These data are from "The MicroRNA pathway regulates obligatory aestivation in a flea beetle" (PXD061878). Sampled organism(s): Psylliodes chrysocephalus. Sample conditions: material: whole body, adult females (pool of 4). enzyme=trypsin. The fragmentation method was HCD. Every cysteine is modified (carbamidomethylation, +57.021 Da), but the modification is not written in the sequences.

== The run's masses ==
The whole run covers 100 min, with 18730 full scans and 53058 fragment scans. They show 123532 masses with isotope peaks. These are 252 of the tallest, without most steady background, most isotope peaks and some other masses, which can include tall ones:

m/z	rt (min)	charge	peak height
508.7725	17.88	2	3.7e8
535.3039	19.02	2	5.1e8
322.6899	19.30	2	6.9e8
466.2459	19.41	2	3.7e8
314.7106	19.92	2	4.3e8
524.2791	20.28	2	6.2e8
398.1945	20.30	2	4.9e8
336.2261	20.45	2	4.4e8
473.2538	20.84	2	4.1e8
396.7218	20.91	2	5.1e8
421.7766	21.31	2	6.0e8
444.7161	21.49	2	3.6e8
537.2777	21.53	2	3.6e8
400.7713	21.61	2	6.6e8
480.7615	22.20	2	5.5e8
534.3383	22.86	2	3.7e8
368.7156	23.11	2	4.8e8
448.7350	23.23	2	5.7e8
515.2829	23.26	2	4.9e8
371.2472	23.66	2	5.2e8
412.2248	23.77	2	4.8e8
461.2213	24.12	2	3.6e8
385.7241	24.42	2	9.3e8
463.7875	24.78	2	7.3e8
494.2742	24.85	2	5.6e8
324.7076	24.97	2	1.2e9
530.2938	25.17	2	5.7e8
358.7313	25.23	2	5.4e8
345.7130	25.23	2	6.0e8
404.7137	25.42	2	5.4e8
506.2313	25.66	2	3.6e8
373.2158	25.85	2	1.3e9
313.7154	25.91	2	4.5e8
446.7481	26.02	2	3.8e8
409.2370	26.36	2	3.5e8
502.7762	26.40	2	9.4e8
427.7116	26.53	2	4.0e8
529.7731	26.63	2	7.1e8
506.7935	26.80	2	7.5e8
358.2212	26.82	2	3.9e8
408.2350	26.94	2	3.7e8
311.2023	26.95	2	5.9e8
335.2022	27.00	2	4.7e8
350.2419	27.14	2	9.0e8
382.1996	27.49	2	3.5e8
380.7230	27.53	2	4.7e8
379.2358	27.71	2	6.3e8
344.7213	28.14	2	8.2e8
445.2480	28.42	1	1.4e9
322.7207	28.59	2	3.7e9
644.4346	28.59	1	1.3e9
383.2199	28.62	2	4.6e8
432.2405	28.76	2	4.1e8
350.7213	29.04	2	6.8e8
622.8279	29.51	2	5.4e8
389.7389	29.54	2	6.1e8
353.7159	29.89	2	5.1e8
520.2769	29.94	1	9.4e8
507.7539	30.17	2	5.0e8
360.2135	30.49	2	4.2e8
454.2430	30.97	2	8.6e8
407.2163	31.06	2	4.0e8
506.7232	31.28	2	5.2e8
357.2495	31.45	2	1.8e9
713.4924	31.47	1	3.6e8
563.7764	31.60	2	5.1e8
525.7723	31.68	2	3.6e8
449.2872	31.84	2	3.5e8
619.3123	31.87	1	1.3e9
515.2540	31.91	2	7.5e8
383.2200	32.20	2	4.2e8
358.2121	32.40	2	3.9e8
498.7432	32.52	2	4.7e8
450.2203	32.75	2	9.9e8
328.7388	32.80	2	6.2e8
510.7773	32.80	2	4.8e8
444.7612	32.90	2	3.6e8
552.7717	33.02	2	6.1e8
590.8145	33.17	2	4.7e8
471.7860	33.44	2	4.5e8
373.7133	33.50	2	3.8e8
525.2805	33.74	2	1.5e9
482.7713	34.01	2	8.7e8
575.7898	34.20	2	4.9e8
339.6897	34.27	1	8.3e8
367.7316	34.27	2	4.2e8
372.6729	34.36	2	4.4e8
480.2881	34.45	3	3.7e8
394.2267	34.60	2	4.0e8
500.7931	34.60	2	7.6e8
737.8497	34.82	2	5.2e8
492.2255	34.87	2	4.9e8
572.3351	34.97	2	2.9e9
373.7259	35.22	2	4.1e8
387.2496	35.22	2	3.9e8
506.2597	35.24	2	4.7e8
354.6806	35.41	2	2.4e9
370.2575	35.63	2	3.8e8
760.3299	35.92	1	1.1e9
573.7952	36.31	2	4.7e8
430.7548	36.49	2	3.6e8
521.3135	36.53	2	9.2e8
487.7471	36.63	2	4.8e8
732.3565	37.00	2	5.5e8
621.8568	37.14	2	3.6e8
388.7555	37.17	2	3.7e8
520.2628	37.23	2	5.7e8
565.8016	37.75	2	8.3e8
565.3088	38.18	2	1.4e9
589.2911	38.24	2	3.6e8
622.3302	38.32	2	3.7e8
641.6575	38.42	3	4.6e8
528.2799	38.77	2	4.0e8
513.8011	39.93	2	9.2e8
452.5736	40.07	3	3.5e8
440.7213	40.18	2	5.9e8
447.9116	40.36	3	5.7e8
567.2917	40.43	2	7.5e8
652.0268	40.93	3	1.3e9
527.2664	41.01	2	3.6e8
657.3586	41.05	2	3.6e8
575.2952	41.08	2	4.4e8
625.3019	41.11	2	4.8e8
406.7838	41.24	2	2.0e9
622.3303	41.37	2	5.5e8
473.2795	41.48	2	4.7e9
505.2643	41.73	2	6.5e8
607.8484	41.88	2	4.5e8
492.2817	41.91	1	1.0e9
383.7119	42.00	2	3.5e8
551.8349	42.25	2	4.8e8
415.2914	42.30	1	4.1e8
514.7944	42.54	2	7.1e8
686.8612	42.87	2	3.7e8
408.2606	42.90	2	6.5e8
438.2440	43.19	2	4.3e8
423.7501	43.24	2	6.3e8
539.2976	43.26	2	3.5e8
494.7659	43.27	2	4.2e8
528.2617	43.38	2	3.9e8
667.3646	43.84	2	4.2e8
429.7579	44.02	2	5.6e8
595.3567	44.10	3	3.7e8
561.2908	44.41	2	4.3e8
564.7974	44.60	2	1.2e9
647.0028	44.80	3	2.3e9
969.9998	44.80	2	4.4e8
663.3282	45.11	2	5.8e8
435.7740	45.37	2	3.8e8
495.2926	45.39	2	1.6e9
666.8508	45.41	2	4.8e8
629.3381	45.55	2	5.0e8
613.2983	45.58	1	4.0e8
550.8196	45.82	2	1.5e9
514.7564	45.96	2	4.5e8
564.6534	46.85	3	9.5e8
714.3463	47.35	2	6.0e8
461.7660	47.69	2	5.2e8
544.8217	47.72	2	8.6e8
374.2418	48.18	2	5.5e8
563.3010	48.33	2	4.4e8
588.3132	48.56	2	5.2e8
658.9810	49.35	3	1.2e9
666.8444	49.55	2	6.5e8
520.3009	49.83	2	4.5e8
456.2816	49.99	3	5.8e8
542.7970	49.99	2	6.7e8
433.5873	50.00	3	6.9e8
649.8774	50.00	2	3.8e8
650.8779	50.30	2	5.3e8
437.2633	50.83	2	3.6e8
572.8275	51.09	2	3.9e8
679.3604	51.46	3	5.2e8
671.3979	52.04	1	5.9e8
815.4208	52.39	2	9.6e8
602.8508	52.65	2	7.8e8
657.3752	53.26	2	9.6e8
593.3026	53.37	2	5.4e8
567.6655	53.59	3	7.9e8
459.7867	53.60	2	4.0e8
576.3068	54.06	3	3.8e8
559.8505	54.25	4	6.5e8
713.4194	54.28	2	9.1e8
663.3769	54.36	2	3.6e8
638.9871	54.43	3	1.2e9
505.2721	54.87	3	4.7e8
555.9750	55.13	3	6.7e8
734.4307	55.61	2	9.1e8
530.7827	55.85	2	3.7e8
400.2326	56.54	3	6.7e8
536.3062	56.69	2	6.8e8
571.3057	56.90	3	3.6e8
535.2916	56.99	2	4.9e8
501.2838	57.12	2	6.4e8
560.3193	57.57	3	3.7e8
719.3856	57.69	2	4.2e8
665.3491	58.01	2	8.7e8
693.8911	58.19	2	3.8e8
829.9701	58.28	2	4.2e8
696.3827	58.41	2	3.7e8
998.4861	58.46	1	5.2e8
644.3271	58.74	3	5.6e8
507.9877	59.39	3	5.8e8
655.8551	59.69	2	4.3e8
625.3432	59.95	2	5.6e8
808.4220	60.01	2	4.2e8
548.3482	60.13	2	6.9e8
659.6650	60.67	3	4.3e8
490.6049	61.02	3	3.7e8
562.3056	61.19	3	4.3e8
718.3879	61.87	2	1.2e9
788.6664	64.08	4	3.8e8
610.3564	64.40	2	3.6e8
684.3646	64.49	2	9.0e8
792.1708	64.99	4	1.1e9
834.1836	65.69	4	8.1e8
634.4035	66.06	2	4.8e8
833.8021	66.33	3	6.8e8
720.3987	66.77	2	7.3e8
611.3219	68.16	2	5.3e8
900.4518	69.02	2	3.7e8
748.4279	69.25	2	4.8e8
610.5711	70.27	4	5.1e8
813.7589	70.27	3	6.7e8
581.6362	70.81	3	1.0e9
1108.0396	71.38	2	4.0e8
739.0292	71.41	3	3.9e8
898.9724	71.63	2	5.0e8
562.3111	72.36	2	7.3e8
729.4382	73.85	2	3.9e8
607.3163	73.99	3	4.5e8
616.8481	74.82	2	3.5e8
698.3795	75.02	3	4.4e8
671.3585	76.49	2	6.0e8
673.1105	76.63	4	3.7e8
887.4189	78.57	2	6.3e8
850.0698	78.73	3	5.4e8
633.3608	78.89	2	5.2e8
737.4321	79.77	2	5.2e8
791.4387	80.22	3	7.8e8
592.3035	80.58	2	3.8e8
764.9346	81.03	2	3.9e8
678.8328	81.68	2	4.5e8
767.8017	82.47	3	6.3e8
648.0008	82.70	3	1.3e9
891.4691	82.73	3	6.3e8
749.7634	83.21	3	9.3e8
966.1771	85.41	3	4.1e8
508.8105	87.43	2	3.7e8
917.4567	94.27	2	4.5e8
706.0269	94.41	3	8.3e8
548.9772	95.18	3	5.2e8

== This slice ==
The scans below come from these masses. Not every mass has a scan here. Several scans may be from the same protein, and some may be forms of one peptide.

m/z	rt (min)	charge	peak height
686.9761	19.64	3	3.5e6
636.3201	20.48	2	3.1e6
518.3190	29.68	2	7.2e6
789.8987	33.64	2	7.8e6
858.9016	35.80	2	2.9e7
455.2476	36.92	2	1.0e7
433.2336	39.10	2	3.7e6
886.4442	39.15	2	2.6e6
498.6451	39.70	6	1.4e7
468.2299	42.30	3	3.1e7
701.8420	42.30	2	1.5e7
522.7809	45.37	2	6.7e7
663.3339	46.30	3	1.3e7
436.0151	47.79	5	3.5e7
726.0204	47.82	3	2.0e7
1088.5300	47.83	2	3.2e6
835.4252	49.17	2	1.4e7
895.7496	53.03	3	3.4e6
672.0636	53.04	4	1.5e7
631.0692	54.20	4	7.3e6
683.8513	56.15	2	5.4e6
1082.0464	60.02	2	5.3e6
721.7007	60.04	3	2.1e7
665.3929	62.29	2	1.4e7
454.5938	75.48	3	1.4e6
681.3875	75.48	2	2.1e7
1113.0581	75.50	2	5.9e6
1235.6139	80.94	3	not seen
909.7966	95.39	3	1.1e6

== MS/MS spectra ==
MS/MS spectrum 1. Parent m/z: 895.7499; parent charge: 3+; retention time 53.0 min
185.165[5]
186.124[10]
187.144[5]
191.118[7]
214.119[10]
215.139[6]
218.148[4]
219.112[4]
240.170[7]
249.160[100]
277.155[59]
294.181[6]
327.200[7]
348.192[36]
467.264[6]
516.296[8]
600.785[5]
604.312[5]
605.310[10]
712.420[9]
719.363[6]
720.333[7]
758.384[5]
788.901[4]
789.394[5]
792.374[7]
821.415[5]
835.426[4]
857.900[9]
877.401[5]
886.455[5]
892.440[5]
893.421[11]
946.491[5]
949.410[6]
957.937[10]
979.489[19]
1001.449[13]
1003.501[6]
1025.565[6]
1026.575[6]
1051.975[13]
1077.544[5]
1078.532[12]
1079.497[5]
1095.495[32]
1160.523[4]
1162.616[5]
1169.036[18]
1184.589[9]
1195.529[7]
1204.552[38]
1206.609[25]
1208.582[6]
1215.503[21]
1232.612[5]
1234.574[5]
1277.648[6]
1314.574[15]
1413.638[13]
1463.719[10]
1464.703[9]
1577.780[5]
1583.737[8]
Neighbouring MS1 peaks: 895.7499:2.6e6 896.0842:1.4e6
Marked peaks:
y2	294.181
y5	605.310
y6	720.333
y8	949.410
y10	1215.503
y11	1314.574
y12	1413.638
y14	1583.737
y14^2	792.374
y15^2	857.900
y16^2	893.421
y17^2	957.937
y18^2	1001.449
y19^2	1051.975
y20^2	1095.495
y21^2	1169.036
y22^2	1204.552
b2	277.155
b3	348.192
y21-NH3^2	1160.523
y22-H2O^2	1195.529
a2	249.160
int(AF-CO)	191.118
int(AF)	219.112
Best hit: YIAFSTSEAMGIVVHENDDSSHFK with an M+1 precursor
How sure: secure, 99%

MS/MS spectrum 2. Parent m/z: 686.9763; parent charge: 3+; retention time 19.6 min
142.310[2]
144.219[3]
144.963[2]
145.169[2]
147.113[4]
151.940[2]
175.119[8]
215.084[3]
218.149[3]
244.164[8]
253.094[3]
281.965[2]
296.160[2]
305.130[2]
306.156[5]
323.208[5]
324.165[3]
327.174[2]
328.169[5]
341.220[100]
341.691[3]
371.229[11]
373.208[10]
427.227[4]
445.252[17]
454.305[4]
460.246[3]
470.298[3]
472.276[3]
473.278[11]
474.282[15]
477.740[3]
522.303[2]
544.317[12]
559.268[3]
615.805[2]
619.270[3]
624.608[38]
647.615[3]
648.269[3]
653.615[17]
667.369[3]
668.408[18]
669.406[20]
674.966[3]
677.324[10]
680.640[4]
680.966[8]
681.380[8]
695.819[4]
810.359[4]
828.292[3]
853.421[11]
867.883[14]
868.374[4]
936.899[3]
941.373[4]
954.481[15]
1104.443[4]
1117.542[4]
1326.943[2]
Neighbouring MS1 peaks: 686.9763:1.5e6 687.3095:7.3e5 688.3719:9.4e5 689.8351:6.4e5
Marked peaks:
y1	175.119
y4	445.252
y5	544.317
y6	681.380
y8	853.421
y9	954.481
y9^2	477.740
y10	1117.542
y10^2	559.268
y11^2	615.805
y12^2	695.819
y14^2	810.359
y15^2	867.883
y16^3	624.608
y17^3	653.615
b3	324.165
b7	828.292
b8	941.373
b9	1104.443
b3-H2O	306.156
prec-H2O^3	680.640
prec-NH3^3	680.966
Best hit: VSHDNDCLYTGDHVGNVR with an M+1 precursor
How sure: secure, 99%

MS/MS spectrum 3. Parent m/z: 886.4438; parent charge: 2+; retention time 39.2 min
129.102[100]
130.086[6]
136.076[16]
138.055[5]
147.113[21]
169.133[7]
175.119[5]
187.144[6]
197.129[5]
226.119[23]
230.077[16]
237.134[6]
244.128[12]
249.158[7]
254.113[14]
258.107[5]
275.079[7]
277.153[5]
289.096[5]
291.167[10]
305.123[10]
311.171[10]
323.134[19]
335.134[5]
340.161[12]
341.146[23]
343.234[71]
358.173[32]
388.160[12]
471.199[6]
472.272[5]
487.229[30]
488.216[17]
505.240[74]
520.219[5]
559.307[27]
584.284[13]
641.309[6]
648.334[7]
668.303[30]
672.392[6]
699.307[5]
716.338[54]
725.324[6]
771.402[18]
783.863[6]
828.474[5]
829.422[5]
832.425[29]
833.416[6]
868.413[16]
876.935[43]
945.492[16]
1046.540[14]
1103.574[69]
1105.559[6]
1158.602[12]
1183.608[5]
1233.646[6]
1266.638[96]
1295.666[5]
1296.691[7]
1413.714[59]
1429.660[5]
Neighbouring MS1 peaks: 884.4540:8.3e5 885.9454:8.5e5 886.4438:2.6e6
Marked peaks:
y1	147.113
y3	343.234
y4	472.272
y5	559.307
y6	672.392
y7	832.425
y10	1103.574
y11	1266.638
y12	1413.714
y13^2	771.402
b2	230.077
b3	358.173
b4	505.240
b5	668.303
b6	725.324
y1-H2O	129.102
y1-NH3	130.086
b3-H2O	340.161
b3-NH3	341.146
b4-H2O	487.229
b4-NH3	488.216
prec-H2O^2	876.935
int(PV-CO)	169.133
int(PV)	197.129
int(DK)	244.128
immonium Y	136.076
Best hit: NDKFYGTLCISEPVK with an M+1 precursor
How sure: secure, 99%

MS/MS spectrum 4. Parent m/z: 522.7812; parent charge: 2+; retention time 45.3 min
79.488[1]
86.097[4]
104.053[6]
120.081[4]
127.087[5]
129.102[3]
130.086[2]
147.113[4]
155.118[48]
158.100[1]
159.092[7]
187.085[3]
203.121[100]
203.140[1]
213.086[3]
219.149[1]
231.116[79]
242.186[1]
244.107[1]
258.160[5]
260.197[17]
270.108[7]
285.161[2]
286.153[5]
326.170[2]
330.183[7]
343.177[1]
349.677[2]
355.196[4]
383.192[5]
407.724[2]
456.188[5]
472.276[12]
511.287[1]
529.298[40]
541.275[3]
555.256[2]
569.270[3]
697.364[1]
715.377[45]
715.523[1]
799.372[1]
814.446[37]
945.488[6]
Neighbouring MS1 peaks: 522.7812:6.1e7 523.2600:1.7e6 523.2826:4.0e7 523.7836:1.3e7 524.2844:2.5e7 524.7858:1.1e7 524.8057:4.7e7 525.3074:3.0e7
Marked peaks:
y1	147.113
y2	260.197
y4	472.276
y5	529.298
y6	715.377
y7	814.446
y7^2	407.724
y8	945.488
b2	231.116
b3	330.183
y1-H2O	129.102
y1-NH3	130.086
y2-H2O	242.186
y5-H2O	511.287
y6-H2O	697.364
y6-NH3^2	349.677
a2	203.121
int(PD)	213.086
int(WG)	244.107
int(VW-CO)	258.160
int(GPD)	270.108
int(VW)	286.153
int(PDL)	326.170
int(VWG)	343.177
int(GPDL)	383.192
int(WGPD)	456.188
immonium L/I	86.097
immonium M	104.053
immonium W	159.092
Best hit: VMVWGPDLK
How sure: secure, 99%

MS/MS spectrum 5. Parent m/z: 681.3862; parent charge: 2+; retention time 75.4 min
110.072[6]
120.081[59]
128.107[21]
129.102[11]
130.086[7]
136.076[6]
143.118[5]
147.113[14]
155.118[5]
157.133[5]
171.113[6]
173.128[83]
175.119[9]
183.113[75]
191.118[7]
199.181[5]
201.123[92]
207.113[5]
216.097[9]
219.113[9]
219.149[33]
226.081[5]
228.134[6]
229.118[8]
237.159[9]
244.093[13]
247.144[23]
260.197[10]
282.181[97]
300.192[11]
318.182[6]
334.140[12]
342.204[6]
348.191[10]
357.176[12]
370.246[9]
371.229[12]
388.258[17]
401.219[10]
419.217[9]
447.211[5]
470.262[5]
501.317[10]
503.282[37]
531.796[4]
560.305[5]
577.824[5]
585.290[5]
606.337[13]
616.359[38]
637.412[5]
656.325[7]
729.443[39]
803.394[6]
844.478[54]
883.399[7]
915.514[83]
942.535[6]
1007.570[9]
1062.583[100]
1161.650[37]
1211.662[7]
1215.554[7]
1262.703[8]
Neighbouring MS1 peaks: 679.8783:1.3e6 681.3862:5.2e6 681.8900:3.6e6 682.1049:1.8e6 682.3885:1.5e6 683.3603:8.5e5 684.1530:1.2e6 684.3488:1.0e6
Marked peaks:
y1	147.113
y2	260.197
y3	388.258
y4	503.282
y7	844.478
y8	915.514
y9	1062.583
y9^2	531.796
y10	1161.650
y11	1262.703
b2	201.123
b3	300.192
y1-H2O	129.102
y1-NH3	130.086
y3-H2O	370.246
y3-NH3	371.229
b2-H2O	183.113
b3-H2O	282.181
a2	173.128
int(FA-CO)	191.118
int(DQ-CO)	216.097
int(FA)	219.113
int(VF-CO)	219.149
int(DL)	229.118
int(DQ)	244.093
int(VF)	247.144
int(VFA)	318.182
int(FAD)	334.140
int(DLL)	342.204
int(TVF)	348.191
int(LDQ)	357.176
int(LLDQ)	470.262
immonium F	120.081
Best hit: VTVFADLLDQIK
How sure: secure, 99%

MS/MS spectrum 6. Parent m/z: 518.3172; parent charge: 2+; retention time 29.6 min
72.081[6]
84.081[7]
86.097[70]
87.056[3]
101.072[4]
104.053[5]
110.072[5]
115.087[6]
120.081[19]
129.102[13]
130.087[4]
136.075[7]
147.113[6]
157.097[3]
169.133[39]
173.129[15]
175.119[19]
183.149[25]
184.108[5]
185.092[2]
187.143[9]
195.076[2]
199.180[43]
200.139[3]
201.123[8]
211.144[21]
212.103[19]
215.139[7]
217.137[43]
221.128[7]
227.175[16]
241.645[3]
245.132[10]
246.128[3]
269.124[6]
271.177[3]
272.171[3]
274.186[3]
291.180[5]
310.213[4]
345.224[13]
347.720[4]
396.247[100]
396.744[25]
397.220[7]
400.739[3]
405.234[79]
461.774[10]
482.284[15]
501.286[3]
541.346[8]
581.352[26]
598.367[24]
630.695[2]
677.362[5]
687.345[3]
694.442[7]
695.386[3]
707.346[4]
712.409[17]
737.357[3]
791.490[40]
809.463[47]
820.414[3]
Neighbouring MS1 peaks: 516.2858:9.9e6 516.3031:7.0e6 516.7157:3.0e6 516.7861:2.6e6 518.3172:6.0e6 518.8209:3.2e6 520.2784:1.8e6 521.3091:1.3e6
Marked peaks:
y1	175.119
y2	274.186
y3	345.224
y5	541.346
y5^2	271.177
y6	598.367
y7	712.409
y8	809.463
y8^2	405.234
y9^2	461.774
b2	227.175
y7-NH3	695.386
a2	199.180
int(LP-CO)	183.149
int(PN-CO)	184.108
int(LP)	211.144
int(PN)	212.103
int(PNG)	269.124
immonium V	72.081
immonium L/I	86.097
immonium N	87.056
Best hit: ILPNGPVAVR
How sure: secure, 99%

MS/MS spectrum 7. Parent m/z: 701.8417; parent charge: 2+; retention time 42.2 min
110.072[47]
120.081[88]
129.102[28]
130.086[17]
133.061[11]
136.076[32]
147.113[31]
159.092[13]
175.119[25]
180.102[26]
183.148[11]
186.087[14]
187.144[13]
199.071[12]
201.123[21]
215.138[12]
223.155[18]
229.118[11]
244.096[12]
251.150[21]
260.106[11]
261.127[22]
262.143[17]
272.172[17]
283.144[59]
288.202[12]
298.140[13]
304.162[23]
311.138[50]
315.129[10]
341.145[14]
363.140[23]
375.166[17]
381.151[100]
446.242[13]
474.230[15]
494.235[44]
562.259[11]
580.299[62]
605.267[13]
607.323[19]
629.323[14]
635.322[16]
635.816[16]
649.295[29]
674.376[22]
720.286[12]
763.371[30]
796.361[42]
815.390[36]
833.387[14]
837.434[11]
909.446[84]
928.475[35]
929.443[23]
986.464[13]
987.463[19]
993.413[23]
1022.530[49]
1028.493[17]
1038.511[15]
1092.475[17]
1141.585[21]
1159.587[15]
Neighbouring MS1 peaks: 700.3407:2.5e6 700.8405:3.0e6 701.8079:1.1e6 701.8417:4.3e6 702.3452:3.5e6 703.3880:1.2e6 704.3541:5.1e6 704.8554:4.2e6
Marked peaks:
y1	147.113
y5	562.259
y6	649.295
y7	796.361
y8	909.446
y9	1022.530
y10	1159.587
y10^2	580.299
b3	381.151
b4	494.235
b5	607.323
y1-H2O	129.102
y1-NH3	130.086
y10-H2O	1141.585
y11-H2O^2	635.322
y11-NH3^2	635.816
b3-H2O	363.140
int(HI-CO)	223.155
int(HI)	251.150
immonium H	110.072
immonium F	120.081
immonium W	159.092
Best hit: DQHILFSGGWDK
How sure: secure, 99%

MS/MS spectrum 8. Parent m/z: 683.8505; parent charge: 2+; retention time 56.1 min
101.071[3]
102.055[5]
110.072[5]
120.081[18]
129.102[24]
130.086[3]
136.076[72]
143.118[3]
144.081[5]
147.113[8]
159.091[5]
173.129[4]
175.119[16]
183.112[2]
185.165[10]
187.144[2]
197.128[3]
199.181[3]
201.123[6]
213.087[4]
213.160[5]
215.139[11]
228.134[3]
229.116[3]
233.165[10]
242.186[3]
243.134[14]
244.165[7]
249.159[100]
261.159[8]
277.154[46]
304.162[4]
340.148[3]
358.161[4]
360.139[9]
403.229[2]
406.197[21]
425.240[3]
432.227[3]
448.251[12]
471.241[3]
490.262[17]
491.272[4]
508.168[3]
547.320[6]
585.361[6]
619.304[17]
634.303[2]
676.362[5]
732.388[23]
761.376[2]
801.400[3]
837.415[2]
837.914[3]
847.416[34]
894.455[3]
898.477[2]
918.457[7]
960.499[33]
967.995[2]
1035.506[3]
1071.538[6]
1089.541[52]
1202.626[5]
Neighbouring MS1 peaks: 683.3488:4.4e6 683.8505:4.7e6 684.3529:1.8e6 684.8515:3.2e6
Marked peaks:
y1	175.119
y2	304.162
y3	403.229
y4	490.262
y5	619.304
y6	732.388
y7	847.416
y8	960.499
y9	1089.541
y10	1202.626
b2	277.154
b3	406.197
b5	634.303
y9-H2O	1071.538
a2	249.159
int(LD-CO)	201.123
int(LE-CO)	215.139
int(LD)	229.116
int(LE)	243.134
int(ELD-H2O)	340.148
int(ELD)	358.161
int(LELD)	471.241
immonium E	102.055
immonium Y	136.076
Best hit: YLELDLESVER with an M+1 precursor
How sure: secure, 99%

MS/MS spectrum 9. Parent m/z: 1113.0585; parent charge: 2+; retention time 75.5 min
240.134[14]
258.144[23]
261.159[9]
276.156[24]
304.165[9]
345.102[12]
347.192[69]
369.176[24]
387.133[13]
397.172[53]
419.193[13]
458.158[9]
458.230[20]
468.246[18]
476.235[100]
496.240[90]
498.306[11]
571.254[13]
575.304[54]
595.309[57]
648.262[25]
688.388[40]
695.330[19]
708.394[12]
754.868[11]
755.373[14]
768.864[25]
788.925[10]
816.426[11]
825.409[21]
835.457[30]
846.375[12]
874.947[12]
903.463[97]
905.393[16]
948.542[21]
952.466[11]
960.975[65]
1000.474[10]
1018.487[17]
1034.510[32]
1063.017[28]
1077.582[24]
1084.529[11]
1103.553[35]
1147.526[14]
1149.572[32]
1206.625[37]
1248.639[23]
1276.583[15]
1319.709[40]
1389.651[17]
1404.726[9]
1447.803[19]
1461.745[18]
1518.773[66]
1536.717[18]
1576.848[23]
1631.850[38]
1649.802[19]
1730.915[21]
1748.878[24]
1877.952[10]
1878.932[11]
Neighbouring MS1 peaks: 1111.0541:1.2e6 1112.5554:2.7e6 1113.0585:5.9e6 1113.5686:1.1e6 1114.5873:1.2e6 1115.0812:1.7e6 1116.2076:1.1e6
Marked peaks: -
Best hit: unidentified

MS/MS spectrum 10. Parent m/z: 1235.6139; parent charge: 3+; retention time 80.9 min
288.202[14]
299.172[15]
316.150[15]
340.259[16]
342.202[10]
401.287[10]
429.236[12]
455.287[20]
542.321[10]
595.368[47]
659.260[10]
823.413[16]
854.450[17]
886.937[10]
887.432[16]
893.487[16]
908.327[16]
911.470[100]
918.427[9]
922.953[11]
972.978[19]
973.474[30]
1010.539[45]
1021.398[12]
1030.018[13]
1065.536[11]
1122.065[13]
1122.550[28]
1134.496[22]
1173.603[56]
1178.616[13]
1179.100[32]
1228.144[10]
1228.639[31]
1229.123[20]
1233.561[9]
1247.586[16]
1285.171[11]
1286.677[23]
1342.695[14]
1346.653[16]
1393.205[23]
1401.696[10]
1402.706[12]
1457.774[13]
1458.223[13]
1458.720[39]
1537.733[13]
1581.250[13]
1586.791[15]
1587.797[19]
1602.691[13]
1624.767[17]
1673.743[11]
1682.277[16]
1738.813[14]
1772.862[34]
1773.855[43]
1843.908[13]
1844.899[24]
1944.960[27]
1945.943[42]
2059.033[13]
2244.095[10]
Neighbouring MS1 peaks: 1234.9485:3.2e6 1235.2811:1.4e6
Marked peaks:
y2	288.202
y3	401.287
y5	595.368
y8	854.450
y9	911.470
y10	1010.539
y11	1173.603
y12	1286.677
y13	1401.696
y14	1458.720
y15	1587.797
y17	1773.855
y17^2	887.432
y18	1844.899
y18^2	922.953
y19	1945.943
y19^2	973.474
y20	2059.033
y20^2	1030.018
y21^2	1065.536
y22	2244.095
y22^2	1122.550
y23^2	1179.100
y24^2	1228.639
y25^2	1285.171
y26^2	1342.695
y27^2	1393.205
y29^2	1537.733
y30^2	1581.250
y31^2	1624.767
y32^2	1682.277
y33^2	1738.813
b3	340.259
b4	455.287
b5	542.321
b8	918.427
b10	1134.496
b11	1247.586
b12	1346.653
y32-NH3^2	1673.743
int(INA)	299.172
int(LDS)	316.150
int(ILD)	342.202
int(ILDS)	429.236
y13+i	1402.706
Best hit: LILDSSCETDIVINAITAGEQ[+0.9840]GDIYVGGSDGHIIR with an M+2 precursor
How sure: favoured, 75%
Runners-up: LILDSSCETDIVIN[+0.9840]AITAGEQGDIYVGGSDGHIIR with an M+2 precursor (outside chance, 15%)

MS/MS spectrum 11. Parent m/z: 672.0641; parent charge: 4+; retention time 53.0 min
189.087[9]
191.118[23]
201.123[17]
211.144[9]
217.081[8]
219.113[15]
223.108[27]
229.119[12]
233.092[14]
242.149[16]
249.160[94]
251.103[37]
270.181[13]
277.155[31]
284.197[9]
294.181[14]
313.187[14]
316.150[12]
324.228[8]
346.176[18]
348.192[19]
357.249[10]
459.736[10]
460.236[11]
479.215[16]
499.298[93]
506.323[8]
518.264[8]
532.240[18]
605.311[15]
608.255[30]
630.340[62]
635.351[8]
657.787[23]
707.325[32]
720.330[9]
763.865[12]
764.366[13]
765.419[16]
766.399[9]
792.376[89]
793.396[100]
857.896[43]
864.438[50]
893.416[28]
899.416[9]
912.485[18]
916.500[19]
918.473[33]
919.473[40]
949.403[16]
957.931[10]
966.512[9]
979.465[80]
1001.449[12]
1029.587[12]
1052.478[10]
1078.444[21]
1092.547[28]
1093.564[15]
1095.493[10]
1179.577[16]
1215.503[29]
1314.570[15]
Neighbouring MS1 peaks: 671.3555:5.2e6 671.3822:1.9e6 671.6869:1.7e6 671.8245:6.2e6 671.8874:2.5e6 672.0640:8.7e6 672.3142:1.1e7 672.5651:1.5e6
Marked peaks:
y2	294.181
y5	605.311
y6	720.330
y8	949.403
y9	1078.444
y10	1215.503
y10^2	608.255
y11	1314.570
y11^2	657.787
y12^2	707.325
y13^2	763.865
y14^2	792.376
y15^2	857.896
y16^2	893.416
y17^2	957.931
y18^2	1001.449
y20^2	1095.493
b2	277.155
b3	348.192
b8	899.416
a2	249.160
int(GIV)	270.181
y13^2+i	764.366
Best hit: YIAFSTSEAMGIVVHENDDSSHFK with an M+1 precursor
How sure: secure, 99%

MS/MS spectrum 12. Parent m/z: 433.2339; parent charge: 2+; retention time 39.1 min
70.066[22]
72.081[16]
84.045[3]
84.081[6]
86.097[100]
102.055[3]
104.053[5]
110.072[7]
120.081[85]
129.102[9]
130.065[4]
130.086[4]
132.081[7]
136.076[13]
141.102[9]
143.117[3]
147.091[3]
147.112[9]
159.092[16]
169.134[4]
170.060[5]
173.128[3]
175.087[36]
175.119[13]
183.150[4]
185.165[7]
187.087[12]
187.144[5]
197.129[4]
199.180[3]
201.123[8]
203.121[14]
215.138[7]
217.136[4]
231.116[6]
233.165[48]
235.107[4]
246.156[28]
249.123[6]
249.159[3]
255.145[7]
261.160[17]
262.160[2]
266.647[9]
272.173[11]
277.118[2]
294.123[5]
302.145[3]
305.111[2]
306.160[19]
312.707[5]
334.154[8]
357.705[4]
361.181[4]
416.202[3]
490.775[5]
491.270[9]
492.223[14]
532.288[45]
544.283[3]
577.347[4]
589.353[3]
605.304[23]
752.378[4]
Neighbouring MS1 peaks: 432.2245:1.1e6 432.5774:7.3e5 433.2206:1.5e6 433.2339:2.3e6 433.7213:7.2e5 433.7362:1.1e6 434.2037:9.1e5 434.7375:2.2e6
Marked peaks:
y1	175.119
y2	246.156
y3	361.181
y4	492.223
y5	605.304
y6	752.378
b2	261.160
a2	233.165
immonium L/I	86.097
immonium M	104.053
immonium F	120.081
Best hit: LFIMDAR
How sure: probable, 85%

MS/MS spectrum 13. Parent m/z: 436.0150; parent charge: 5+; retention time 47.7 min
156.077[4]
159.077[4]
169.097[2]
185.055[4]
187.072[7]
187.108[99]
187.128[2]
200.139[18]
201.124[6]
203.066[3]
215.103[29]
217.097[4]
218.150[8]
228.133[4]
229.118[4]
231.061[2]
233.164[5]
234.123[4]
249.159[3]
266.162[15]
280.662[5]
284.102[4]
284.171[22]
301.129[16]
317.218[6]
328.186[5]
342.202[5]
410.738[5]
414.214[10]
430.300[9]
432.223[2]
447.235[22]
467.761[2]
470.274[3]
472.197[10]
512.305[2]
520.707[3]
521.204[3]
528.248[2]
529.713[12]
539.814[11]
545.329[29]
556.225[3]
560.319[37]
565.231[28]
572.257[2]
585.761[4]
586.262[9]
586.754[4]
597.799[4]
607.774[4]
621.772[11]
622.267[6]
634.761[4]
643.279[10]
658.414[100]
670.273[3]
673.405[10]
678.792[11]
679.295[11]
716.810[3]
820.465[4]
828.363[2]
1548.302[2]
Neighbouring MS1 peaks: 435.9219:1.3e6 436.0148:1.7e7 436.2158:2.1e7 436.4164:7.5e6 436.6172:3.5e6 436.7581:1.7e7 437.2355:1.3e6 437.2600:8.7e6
Marked peaks:
y2	284.171
y3	447.235
y4	560.319
y4^2	280.662
y5	673.405
y6	820.465
y6^2	410.738
y7^2	467.761
b2	187.072
b10^2	565.231
b11^2	621.772
b12^2	678.792
y2-H2O	266.162
b10-H2O^2	556.225
b12-NH3^2	670.273
a2	159.077
int(LYH)	414.214
b12^2+i	679.295
Best hit: ADDGDKHQFDINFLLYHK
How sure: probable, 90%
Apparently also in the isolation window: DVLDIVAK (2+), giving b2 215.103, y2 218.150, y3 317.218, b3 328.186, y4 430.300, y5 545.329, y6 658.414

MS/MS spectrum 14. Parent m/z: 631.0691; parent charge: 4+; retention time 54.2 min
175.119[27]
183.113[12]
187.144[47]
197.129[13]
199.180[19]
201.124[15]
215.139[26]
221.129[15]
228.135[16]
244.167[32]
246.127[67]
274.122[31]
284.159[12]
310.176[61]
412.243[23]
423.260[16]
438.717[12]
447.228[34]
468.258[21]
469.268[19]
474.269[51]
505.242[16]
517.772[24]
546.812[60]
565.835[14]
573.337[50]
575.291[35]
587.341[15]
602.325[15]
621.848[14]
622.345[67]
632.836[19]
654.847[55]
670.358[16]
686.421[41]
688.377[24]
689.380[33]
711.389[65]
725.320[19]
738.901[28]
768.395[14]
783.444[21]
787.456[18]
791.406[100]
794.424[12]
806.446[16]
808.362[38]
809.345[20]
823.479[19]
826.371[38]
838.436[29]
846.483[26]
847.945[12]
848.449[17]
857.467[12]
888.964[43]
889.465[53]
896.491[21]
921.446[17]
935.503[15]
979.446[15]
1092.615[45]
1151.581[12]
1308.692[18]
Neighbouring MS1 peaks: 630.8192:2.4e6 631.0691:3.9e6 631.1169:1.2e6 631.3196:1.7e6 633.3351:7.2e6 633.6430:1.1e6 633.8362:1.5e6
Marked peaks:
y2	310.176
y3	423.260
y6	768.395
y7	896.491
y9	1092.615
y9^2	546.812
y11	1308.692
y11^2	654.847
y12^2	711.389
y13^2	791.406
y14^2	847.945
b4	505.242
b6	725.320
b7	826.371
y10-H2O^2	602.325
y15-H2O^2	889.465
b7-H2O	808.362
b7-NH3	809.345
b8-H2O	921.446
int(PVKDMV)	670.358
y14^2+i	848.449
Best hit: NDKFYGTLCISEPVKDMVIYK with an M+1 precursor
How sure: secure, 99%

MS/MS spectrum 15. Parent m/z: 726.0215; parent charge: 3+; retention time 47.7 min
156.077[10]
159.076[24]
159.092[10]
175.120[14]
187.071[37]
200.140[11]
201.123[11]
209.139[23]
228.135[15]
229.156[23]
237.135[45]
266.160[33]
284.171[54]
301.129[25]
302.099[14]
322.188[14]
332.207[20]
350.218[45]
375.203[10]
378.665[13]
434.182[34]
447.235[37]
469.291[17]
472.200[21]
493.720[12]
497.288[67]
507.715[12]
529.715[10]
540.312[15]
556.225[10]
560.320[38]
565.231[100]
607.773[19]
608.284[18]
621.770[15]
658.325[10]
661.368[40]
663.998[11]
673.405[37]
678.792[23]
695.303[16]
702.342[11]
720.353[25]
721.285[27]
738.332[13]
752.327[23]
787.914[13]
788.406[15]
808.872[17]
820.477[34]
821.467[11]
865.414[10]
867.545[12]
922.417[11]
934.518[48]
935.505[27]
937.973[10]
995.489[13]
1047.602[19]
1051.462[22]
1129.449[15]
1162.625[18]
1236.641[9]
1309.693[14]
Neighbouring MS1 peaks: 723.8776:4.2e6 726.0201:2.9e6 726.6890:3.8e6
The same neutral mass as scan 13, at another charge and at about the same time. The peaks in common include scan 13's b10^2, b11^2, b12^2, y2, y3, y4, y5 and y6.
Marked peaks:
y2	284.171
y3	447.235
y4	560.320
y5	673.405
y6	820.477
y7	934.518
y8	1047.602
y9	1162.625
y10	1309.693
y12^2	787.914
y15^2	937.973
y16^2	995.489
y16^3	663.998
y17^3	702.342
b2	187.071
b3	302.099
b8^2	434.182
b9^2	507.715
b10	1129.449
b10^2	565.231
b11^2	621.770
b12^2	678.792
b13^2	752.327
b14^2	808.872
b15^2	865.414
y2-H2O	266.160
b7-H2O	721.285
b10-H2O^2	556.225
a2	159.076
prec-NH3^3	720.353
int(IN-CO)	200.140
int(IN)	228.135
int(YH)	301.129
int(INF)	375.203
Best hit: ADDGDKHQFDINFLLYHK
How sure: secure, 99%

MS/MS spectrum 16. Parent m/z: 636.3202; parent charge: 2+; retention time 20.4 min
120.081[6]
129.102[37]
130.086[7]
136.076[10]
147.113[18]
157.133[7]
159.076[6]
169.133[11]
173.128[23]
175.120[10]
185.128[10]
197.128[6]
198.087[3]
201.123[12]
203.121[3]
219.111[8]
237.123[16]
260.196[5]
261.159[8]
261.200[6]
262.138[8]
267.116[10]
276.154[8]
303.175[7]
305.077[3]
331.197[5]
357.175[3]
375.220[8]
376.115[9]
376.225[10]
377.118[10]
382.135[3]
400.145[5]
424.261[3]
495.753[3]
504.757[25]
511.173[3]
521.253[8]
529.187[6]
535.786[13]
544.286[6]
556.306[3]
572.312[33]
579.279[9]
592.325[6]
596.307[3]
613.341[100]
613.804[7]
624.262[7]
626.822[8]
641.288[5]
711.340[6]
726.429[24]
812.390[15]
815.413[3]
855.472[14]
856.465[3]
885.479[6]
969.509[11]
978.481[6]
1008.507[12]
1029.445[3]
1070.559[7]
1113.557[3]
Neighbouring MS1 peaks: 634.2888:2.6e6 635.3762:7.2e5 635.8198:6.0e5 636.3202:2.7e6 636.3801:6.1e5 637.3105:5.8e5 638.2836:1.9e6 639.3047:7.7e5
Marked peaks:
y1	175.120
y2	303.175
y5	613.341
y6	726.429
y7	855.472
y8	969.509
y10	1113.557
b2	159.076
y5-NH3	596.307
b3-H2O	198.087
b5-NH3	400.145
b6-NH3	529.187
b7-H2O	641.288
int(NEL)	357.175
Best hit: GTGSNELPNVQR
How sure: secure, 99%

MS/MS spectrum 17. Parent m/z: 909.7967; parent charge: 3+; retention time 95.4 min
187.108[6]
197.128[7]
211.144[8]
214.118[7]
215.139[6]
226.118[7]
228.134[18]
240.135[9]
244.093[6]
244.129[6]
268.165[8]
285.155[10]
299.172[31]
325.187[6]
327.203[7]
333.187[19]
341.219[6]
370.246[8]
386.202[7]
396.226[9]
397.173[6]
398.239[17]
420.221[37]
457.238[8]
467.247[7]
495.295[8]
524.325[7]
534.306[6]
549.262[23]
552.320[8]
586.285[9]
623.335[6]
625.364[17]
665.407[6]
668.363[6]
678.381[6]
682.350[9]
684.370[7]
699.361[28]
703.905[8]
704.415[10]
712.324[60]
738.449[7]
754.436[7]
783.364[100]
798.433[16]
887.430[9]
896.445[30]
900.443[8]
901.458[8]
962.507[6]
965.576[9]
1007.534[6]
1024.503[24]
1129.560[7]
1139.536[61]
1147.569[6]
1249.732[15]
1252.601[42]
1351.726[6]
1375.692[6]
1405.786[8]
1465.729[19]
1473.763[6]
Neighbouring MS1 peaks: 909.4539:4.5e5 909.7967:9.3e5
Marked peaks:
y3	333.187
y4	420.221
y5	549.262
y6	712.324
y7	783.364
y8	896.445
y9	1024.503
y10	1139.536
y11	1252.601
y13	1465.729
b3	299.172
b4	386.202
b5	457.238
b6	586.285
b7	699.361
b8	798.433
b11	1147.569
b14	1473.763
b7-NH3	682.350
b11-H2O	1129.560
int(NV)	214.118
int(IN)	228.134
int(DQ)	244.093
int(INV)	327.203
Best hit: NALSAELVDSFINVLDQIAYESSAR with an M+2 precursor
How sure: secure, 98%

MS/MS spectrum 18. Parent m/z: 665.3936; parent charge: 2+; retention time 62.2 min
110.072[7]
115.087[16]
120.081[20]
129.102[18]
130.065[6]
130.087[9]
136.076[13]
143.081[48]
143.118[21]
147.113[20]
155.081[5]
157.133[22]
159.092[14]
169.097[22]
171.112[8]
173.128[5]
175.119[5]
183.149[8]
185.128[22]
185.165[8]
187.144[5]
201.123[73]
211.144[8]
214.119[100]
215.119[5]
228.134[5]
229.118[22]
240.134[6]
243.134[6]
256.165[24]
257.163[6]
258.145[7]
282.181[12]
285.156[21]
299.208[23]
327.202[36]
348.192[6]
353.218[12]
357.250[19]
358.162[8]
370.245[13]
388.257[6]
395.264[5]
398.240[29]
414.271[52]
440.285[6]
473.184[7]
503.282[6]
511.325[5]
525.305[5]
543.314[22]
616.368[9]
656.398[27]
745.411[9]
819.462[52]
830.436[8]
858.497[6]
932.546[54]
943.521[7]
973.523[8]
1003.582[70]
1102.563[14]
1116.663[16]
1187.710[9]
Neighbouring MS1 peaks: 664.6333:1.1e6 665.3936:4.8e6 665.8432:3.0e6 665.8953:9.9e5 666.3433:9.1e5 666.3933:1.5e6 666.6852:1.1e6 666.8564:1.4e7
Marked peaks:
y1	147.113
y3	357.250
y4	414.271
y5	543.314
y6	656.398
y7	819.462
y8	932.546
y9	1003.582
y10	1116.663
y11	1187.710
b2	143.081
b3	214.119
b4	327.202
b5	398.240
b6	511.325
y1-H2O	129.102
y1-NH3	130.087
y5-H2O	525.305
a2	115.087
a4	299.208
a5	370.245
int(GP)	155.081
int(AL-CO)	157.133
int(PL-CO)	183.149
int(AL)	185.128
int(PL)	211.144
int(LE)	243.134
int(AAL)	256.165
int(ALY)	348.192
immonium Y	136.076
Best hit: AAALALYLEGPLK
How sure: secure, 99%

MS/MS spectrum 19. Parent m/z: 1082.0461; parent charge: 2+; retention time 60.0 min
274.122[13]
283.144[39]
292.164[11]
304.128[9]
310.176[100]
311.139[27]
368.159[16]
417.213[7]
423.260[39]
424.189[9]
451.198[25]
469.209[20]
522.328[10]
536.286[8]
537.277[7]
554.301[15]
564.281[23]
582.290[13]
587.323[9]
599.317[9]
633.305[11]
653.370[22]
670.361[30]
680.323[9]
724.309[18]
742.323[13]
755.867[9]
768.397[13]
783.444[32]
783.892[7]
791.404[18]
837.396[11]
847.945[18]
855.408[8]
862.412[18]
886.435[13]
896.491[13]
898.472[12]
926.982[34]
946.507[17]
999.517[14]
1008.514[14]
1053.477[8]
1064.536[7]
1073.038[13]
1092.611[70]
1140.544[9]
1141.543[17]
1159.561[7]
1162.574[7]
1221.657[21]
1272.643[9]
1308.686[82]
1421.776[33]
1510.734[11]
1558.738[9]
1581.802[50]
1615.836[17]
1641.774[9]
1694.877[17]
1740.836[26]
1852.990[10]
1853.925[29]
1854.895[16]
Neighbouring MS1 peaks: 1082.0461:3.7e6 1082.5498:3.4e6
Marked peaks:
y2	310.176
y3	423.260
y4	522.328
y5	653.370
y6	768.397
y7	896.491
y9	1092.611
y10	1221.657
y11	1308.686
y12	1421.776
y13	1581.802
y13^2	791.404
y14	1694.877
y14^2	847.945
y15^2	898.472
y16^2	926.982
y17^2	1008.514
b2	311.139
b3	368.159
b4	469.209
b5	582.290
b6	742.323
b7	855.408
b13	1510.734
b13^2	755.867
b14	1641.774
b15	1740.836
b16	1853.925
y2-H2O	292.164
y17-H2O^2	999.517
b4-H2O	451.198
b5-H2O	564.281
b6-H2O	724.309
b7-H2O	837.396
b9-H2O	1053.477
b15-NH3^2	862.412
a2	283.144
a5	554.301
prec-H2O^2	1073.038
int(LC)	274.122
int(PVKDMV)	670.361
Best hit: FYGTLCISEPVKDMVIYK
How sure: secure, 99%

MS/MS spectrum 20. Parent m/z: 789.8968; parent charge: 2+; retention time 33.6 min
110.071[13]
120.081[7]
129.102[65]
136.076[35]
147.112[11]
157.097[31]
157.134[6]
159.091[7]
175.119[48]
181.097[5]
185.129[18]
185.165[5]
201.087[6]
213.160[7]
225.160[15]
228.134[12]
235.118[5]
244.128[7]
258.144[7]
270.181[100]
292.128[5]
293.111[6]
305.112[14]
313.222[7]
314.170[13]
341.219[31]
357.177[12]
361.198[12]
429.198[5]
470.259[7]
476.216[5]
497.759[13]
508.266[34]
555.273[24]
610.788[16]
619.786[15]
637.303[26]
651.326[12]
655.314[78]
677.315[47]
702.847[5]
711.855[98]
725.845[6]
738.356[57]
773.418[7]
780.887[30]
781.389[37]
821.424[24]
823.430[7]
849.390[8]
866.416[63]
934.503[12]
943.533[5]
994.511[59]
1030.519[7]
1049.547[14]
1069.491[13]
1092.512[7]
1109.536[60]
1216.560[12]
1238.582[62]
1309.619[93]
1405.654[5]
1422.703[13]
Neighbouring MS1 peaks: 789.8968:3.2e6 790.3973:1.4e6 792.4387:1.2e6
Marked peaks:
y1	175.119
y2	361.198
y3	508.266
y4	637.303
y5	738.356
y6	866.416
y7	994.511
y7^2	497.759
y8	1109.536
y8^2	555.273
y9	1238.582
y10	1309.619
y10^2	655.314
y11	1422.703
y11^2	711.855
b2	157.097
b3	270.181
b4	341.219
b5	470.259
b12^2	702.847
y6-NH3	849.390
y8-NH3	1092.512
y9-H2O^2	610.788
b8-H2O	823.430
a2	129.102
a4	313.222
prec-H2O^2	780.887
prec-NH3^2	781.389
int(IA-CO)	157.134
int(IA)	185.129
int(VI-CO)	185.165
int(AE)	201.087
int(VI)	213.160
int(DK)	244.128
int(IAE)	314.170
int(IAED)	429.198
immonium F	120.081
immonium W	159.091
Best hit: GVIAEDKQTEFWR
How sure: secure, 99%

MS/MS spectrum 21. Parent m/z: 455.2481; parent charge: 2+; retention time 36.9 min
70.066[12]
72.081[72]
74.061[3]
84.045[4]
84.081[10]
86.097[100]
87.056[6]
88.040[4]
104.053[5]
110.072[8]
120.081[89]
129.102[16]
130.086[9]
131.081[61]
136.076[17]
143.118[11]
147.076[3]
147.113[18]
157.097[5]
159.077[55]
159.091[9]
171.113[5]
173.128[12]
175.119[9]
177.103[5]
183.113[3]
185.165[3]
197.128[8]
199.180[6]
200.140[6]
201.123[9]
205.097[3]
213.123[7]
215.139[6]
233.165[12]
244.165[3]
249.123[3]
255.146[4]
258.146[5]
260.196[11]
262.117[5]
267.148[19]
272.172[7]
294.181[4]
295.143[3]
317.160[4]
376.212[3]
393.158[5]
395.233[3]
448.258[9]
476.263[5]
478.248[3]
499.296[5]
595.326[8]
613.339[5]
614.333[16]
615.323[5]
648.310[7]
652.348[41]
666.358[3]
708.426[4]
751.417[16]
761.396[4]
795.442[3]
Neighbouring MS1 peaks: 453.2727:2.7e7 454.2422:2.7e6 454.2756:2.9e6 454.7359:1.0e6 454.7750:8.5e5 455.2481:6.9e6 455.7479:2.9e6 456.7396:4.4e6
Marked peaks:
y1	147.113
y2	260.196
y4	448.258
y5	595.326
y6	652.348
y7	751.417
y7^2	376.212
b2	159.077
b3	258.146
y1-H2O	129.102
y1-NH3	130.086
a2	131.081
int(AV-CO)	143.118
int(VG)	157.097
int(AV)	171.113
int(GF-CO)	177.103
int(GF)	205.097
int(GFG)	262.117
int(GFGM)	393.158
immonium V	72.081
immonium K-NH3	84.081
immonium L/I	86.097
immonium M	104.053
immonium F	120.081
Best hit: SAVGFGMLK
How sure: secure, 99%

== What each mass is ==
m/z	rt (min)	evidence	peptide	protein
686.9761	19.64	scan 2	VSHDNDCLYTGDHVGNVR with an M+1 precursor	Uncharacterized protein (A0A9P0CU43)
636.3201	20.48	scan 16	GTGSNELPNVQR	Protein sleepless (A0A9P0CND8)
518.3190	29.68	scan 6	ILPNGPVAVR	Methylglutaconyl-CoA hydratase (A0A9P0CMJ8)
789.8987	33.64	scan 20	GVIAEDKQTEFWR	Uncharacterized protein (A0A9P0CU43)
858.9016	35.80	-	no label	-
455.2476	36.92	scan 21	SAVGFGMLK	Ragulator complex protein LAMTOR2 homolog (A0A9P0CS58)
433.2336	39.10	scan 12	LFIMDAR	-
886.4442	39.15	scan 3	NDKFYGTLCISEPVK with an M+1 precursor	Uncharacterized protein (A0A9P0CU43)
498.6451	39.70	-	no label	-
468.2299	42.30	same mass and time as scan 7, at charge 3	DQHILFSGGWDK	Uncharacterized protein (A0A9P0CU43)
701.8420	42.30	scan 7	DQHILFSGGWDK	Uncharacterized protein (A0A9P0CU43)
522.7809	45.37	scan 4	VMVWGPDLK	Uncharacterized protein (A0A9P0CU43)
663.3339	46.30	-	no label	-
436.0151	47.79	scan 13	ADDGDKHQFDINFLLYHK	Uncharacterized protein (A0A9P0CU43)
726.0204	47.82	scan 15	ADDGDKHQFDINFLLYHK	Uncharacterized protein (A0A9P0CU43)
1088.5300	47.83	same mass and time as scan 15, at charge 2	ADDGDKHQFDINFLLYHK	Uncharacterized protein (A0A9P0CU43)
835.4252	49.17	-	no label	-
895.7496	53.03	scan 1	YIAFSTSEAMGIVVHENDDSSHFK with an M+1 precursor	Uncharacterized protein (A0A9P0CU43)
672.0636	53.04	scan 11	YIAFSTSEAMGIVVHENDDSSHFK with an M+1 precursor	Uncharacterized protein (A0A9P0CU43)
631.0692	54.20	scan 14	NDKFYGTLCISEPVKDMVIYK with an M+1 precursor	Uncharacterized protein (A0A9P0CU43)
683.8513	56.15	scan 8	YLELDLESVER with an M+1 precursor	Uncharacterized protein (A0A9P0CI15)
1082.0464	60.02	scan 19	FYGTLCISEPVKDMVIYK	Uncharacterized protein (A0A9P0CU43)
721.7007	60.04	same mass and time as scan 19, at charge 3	FYGTLCISEPVKDMVIYK	Uncharacterized protein (A0A9P0CU43)
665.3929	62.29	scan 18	AAALALYLEGPLK	Ragulator complex protein LAMTOR2 homolog (A0A9P0CS58)
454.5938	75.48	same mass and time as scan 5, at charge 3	VTVFADLLDQIK	Uncharacterized protein (A0A9P0CI15)
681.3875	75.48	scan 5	VTVFADLLDQIK	Uncharacterized protein (A0A9P0CI15)
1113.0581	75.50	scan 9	no label	-
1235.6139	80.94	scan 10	LILDSSCETDIVINAITAGEQ[+0.9840]GDIYVGGSDGHIIR with an M+2 precursor (uncertain)	Uncharacterized protein (A0A9P0CU43)
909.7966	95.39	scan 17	NALSAELVDSFINVLDQIAYESSAR with an M+2 precursor	Methylglutaconyl-CoA hydratase (A0A9P0CMJ8)

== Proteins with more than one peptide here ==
- Scans 1, 2, 3, 4, 7, 10, 11, 13, 14, 15, 19 and 20: 10 peptides of Uncharacterized protein (PSYICH_LOCUS9059, A0A9P0CU43). These scans cover residues 9-26, 38-46, 89-119, 123-143, 186-209, 232-243 and 255-289 of its 293 residues.
- Scans 5 and 8: 2 peptides of Uncharacterized protein (PSYICH_LOCUS438, A0A9P0CI15). These scans cover residues 236-258 of its 441 residues.
- Scans 6 and 17: 2 peptides of Methylglutaconyl-CoA hydratase (PSYICH_LOCUS5889, A0A9P0CMJ8). These scans cover residues 48-72 and 225-234 of its 286 residues.
- Scans 18 and 21: 2 peptides of Ragulator complex protein LAMTOR2 homolog (PSYICH_LOCUS5739, A0A9P0CS58). These scans cover residues 97-105 and 108-120 of its 127 residues.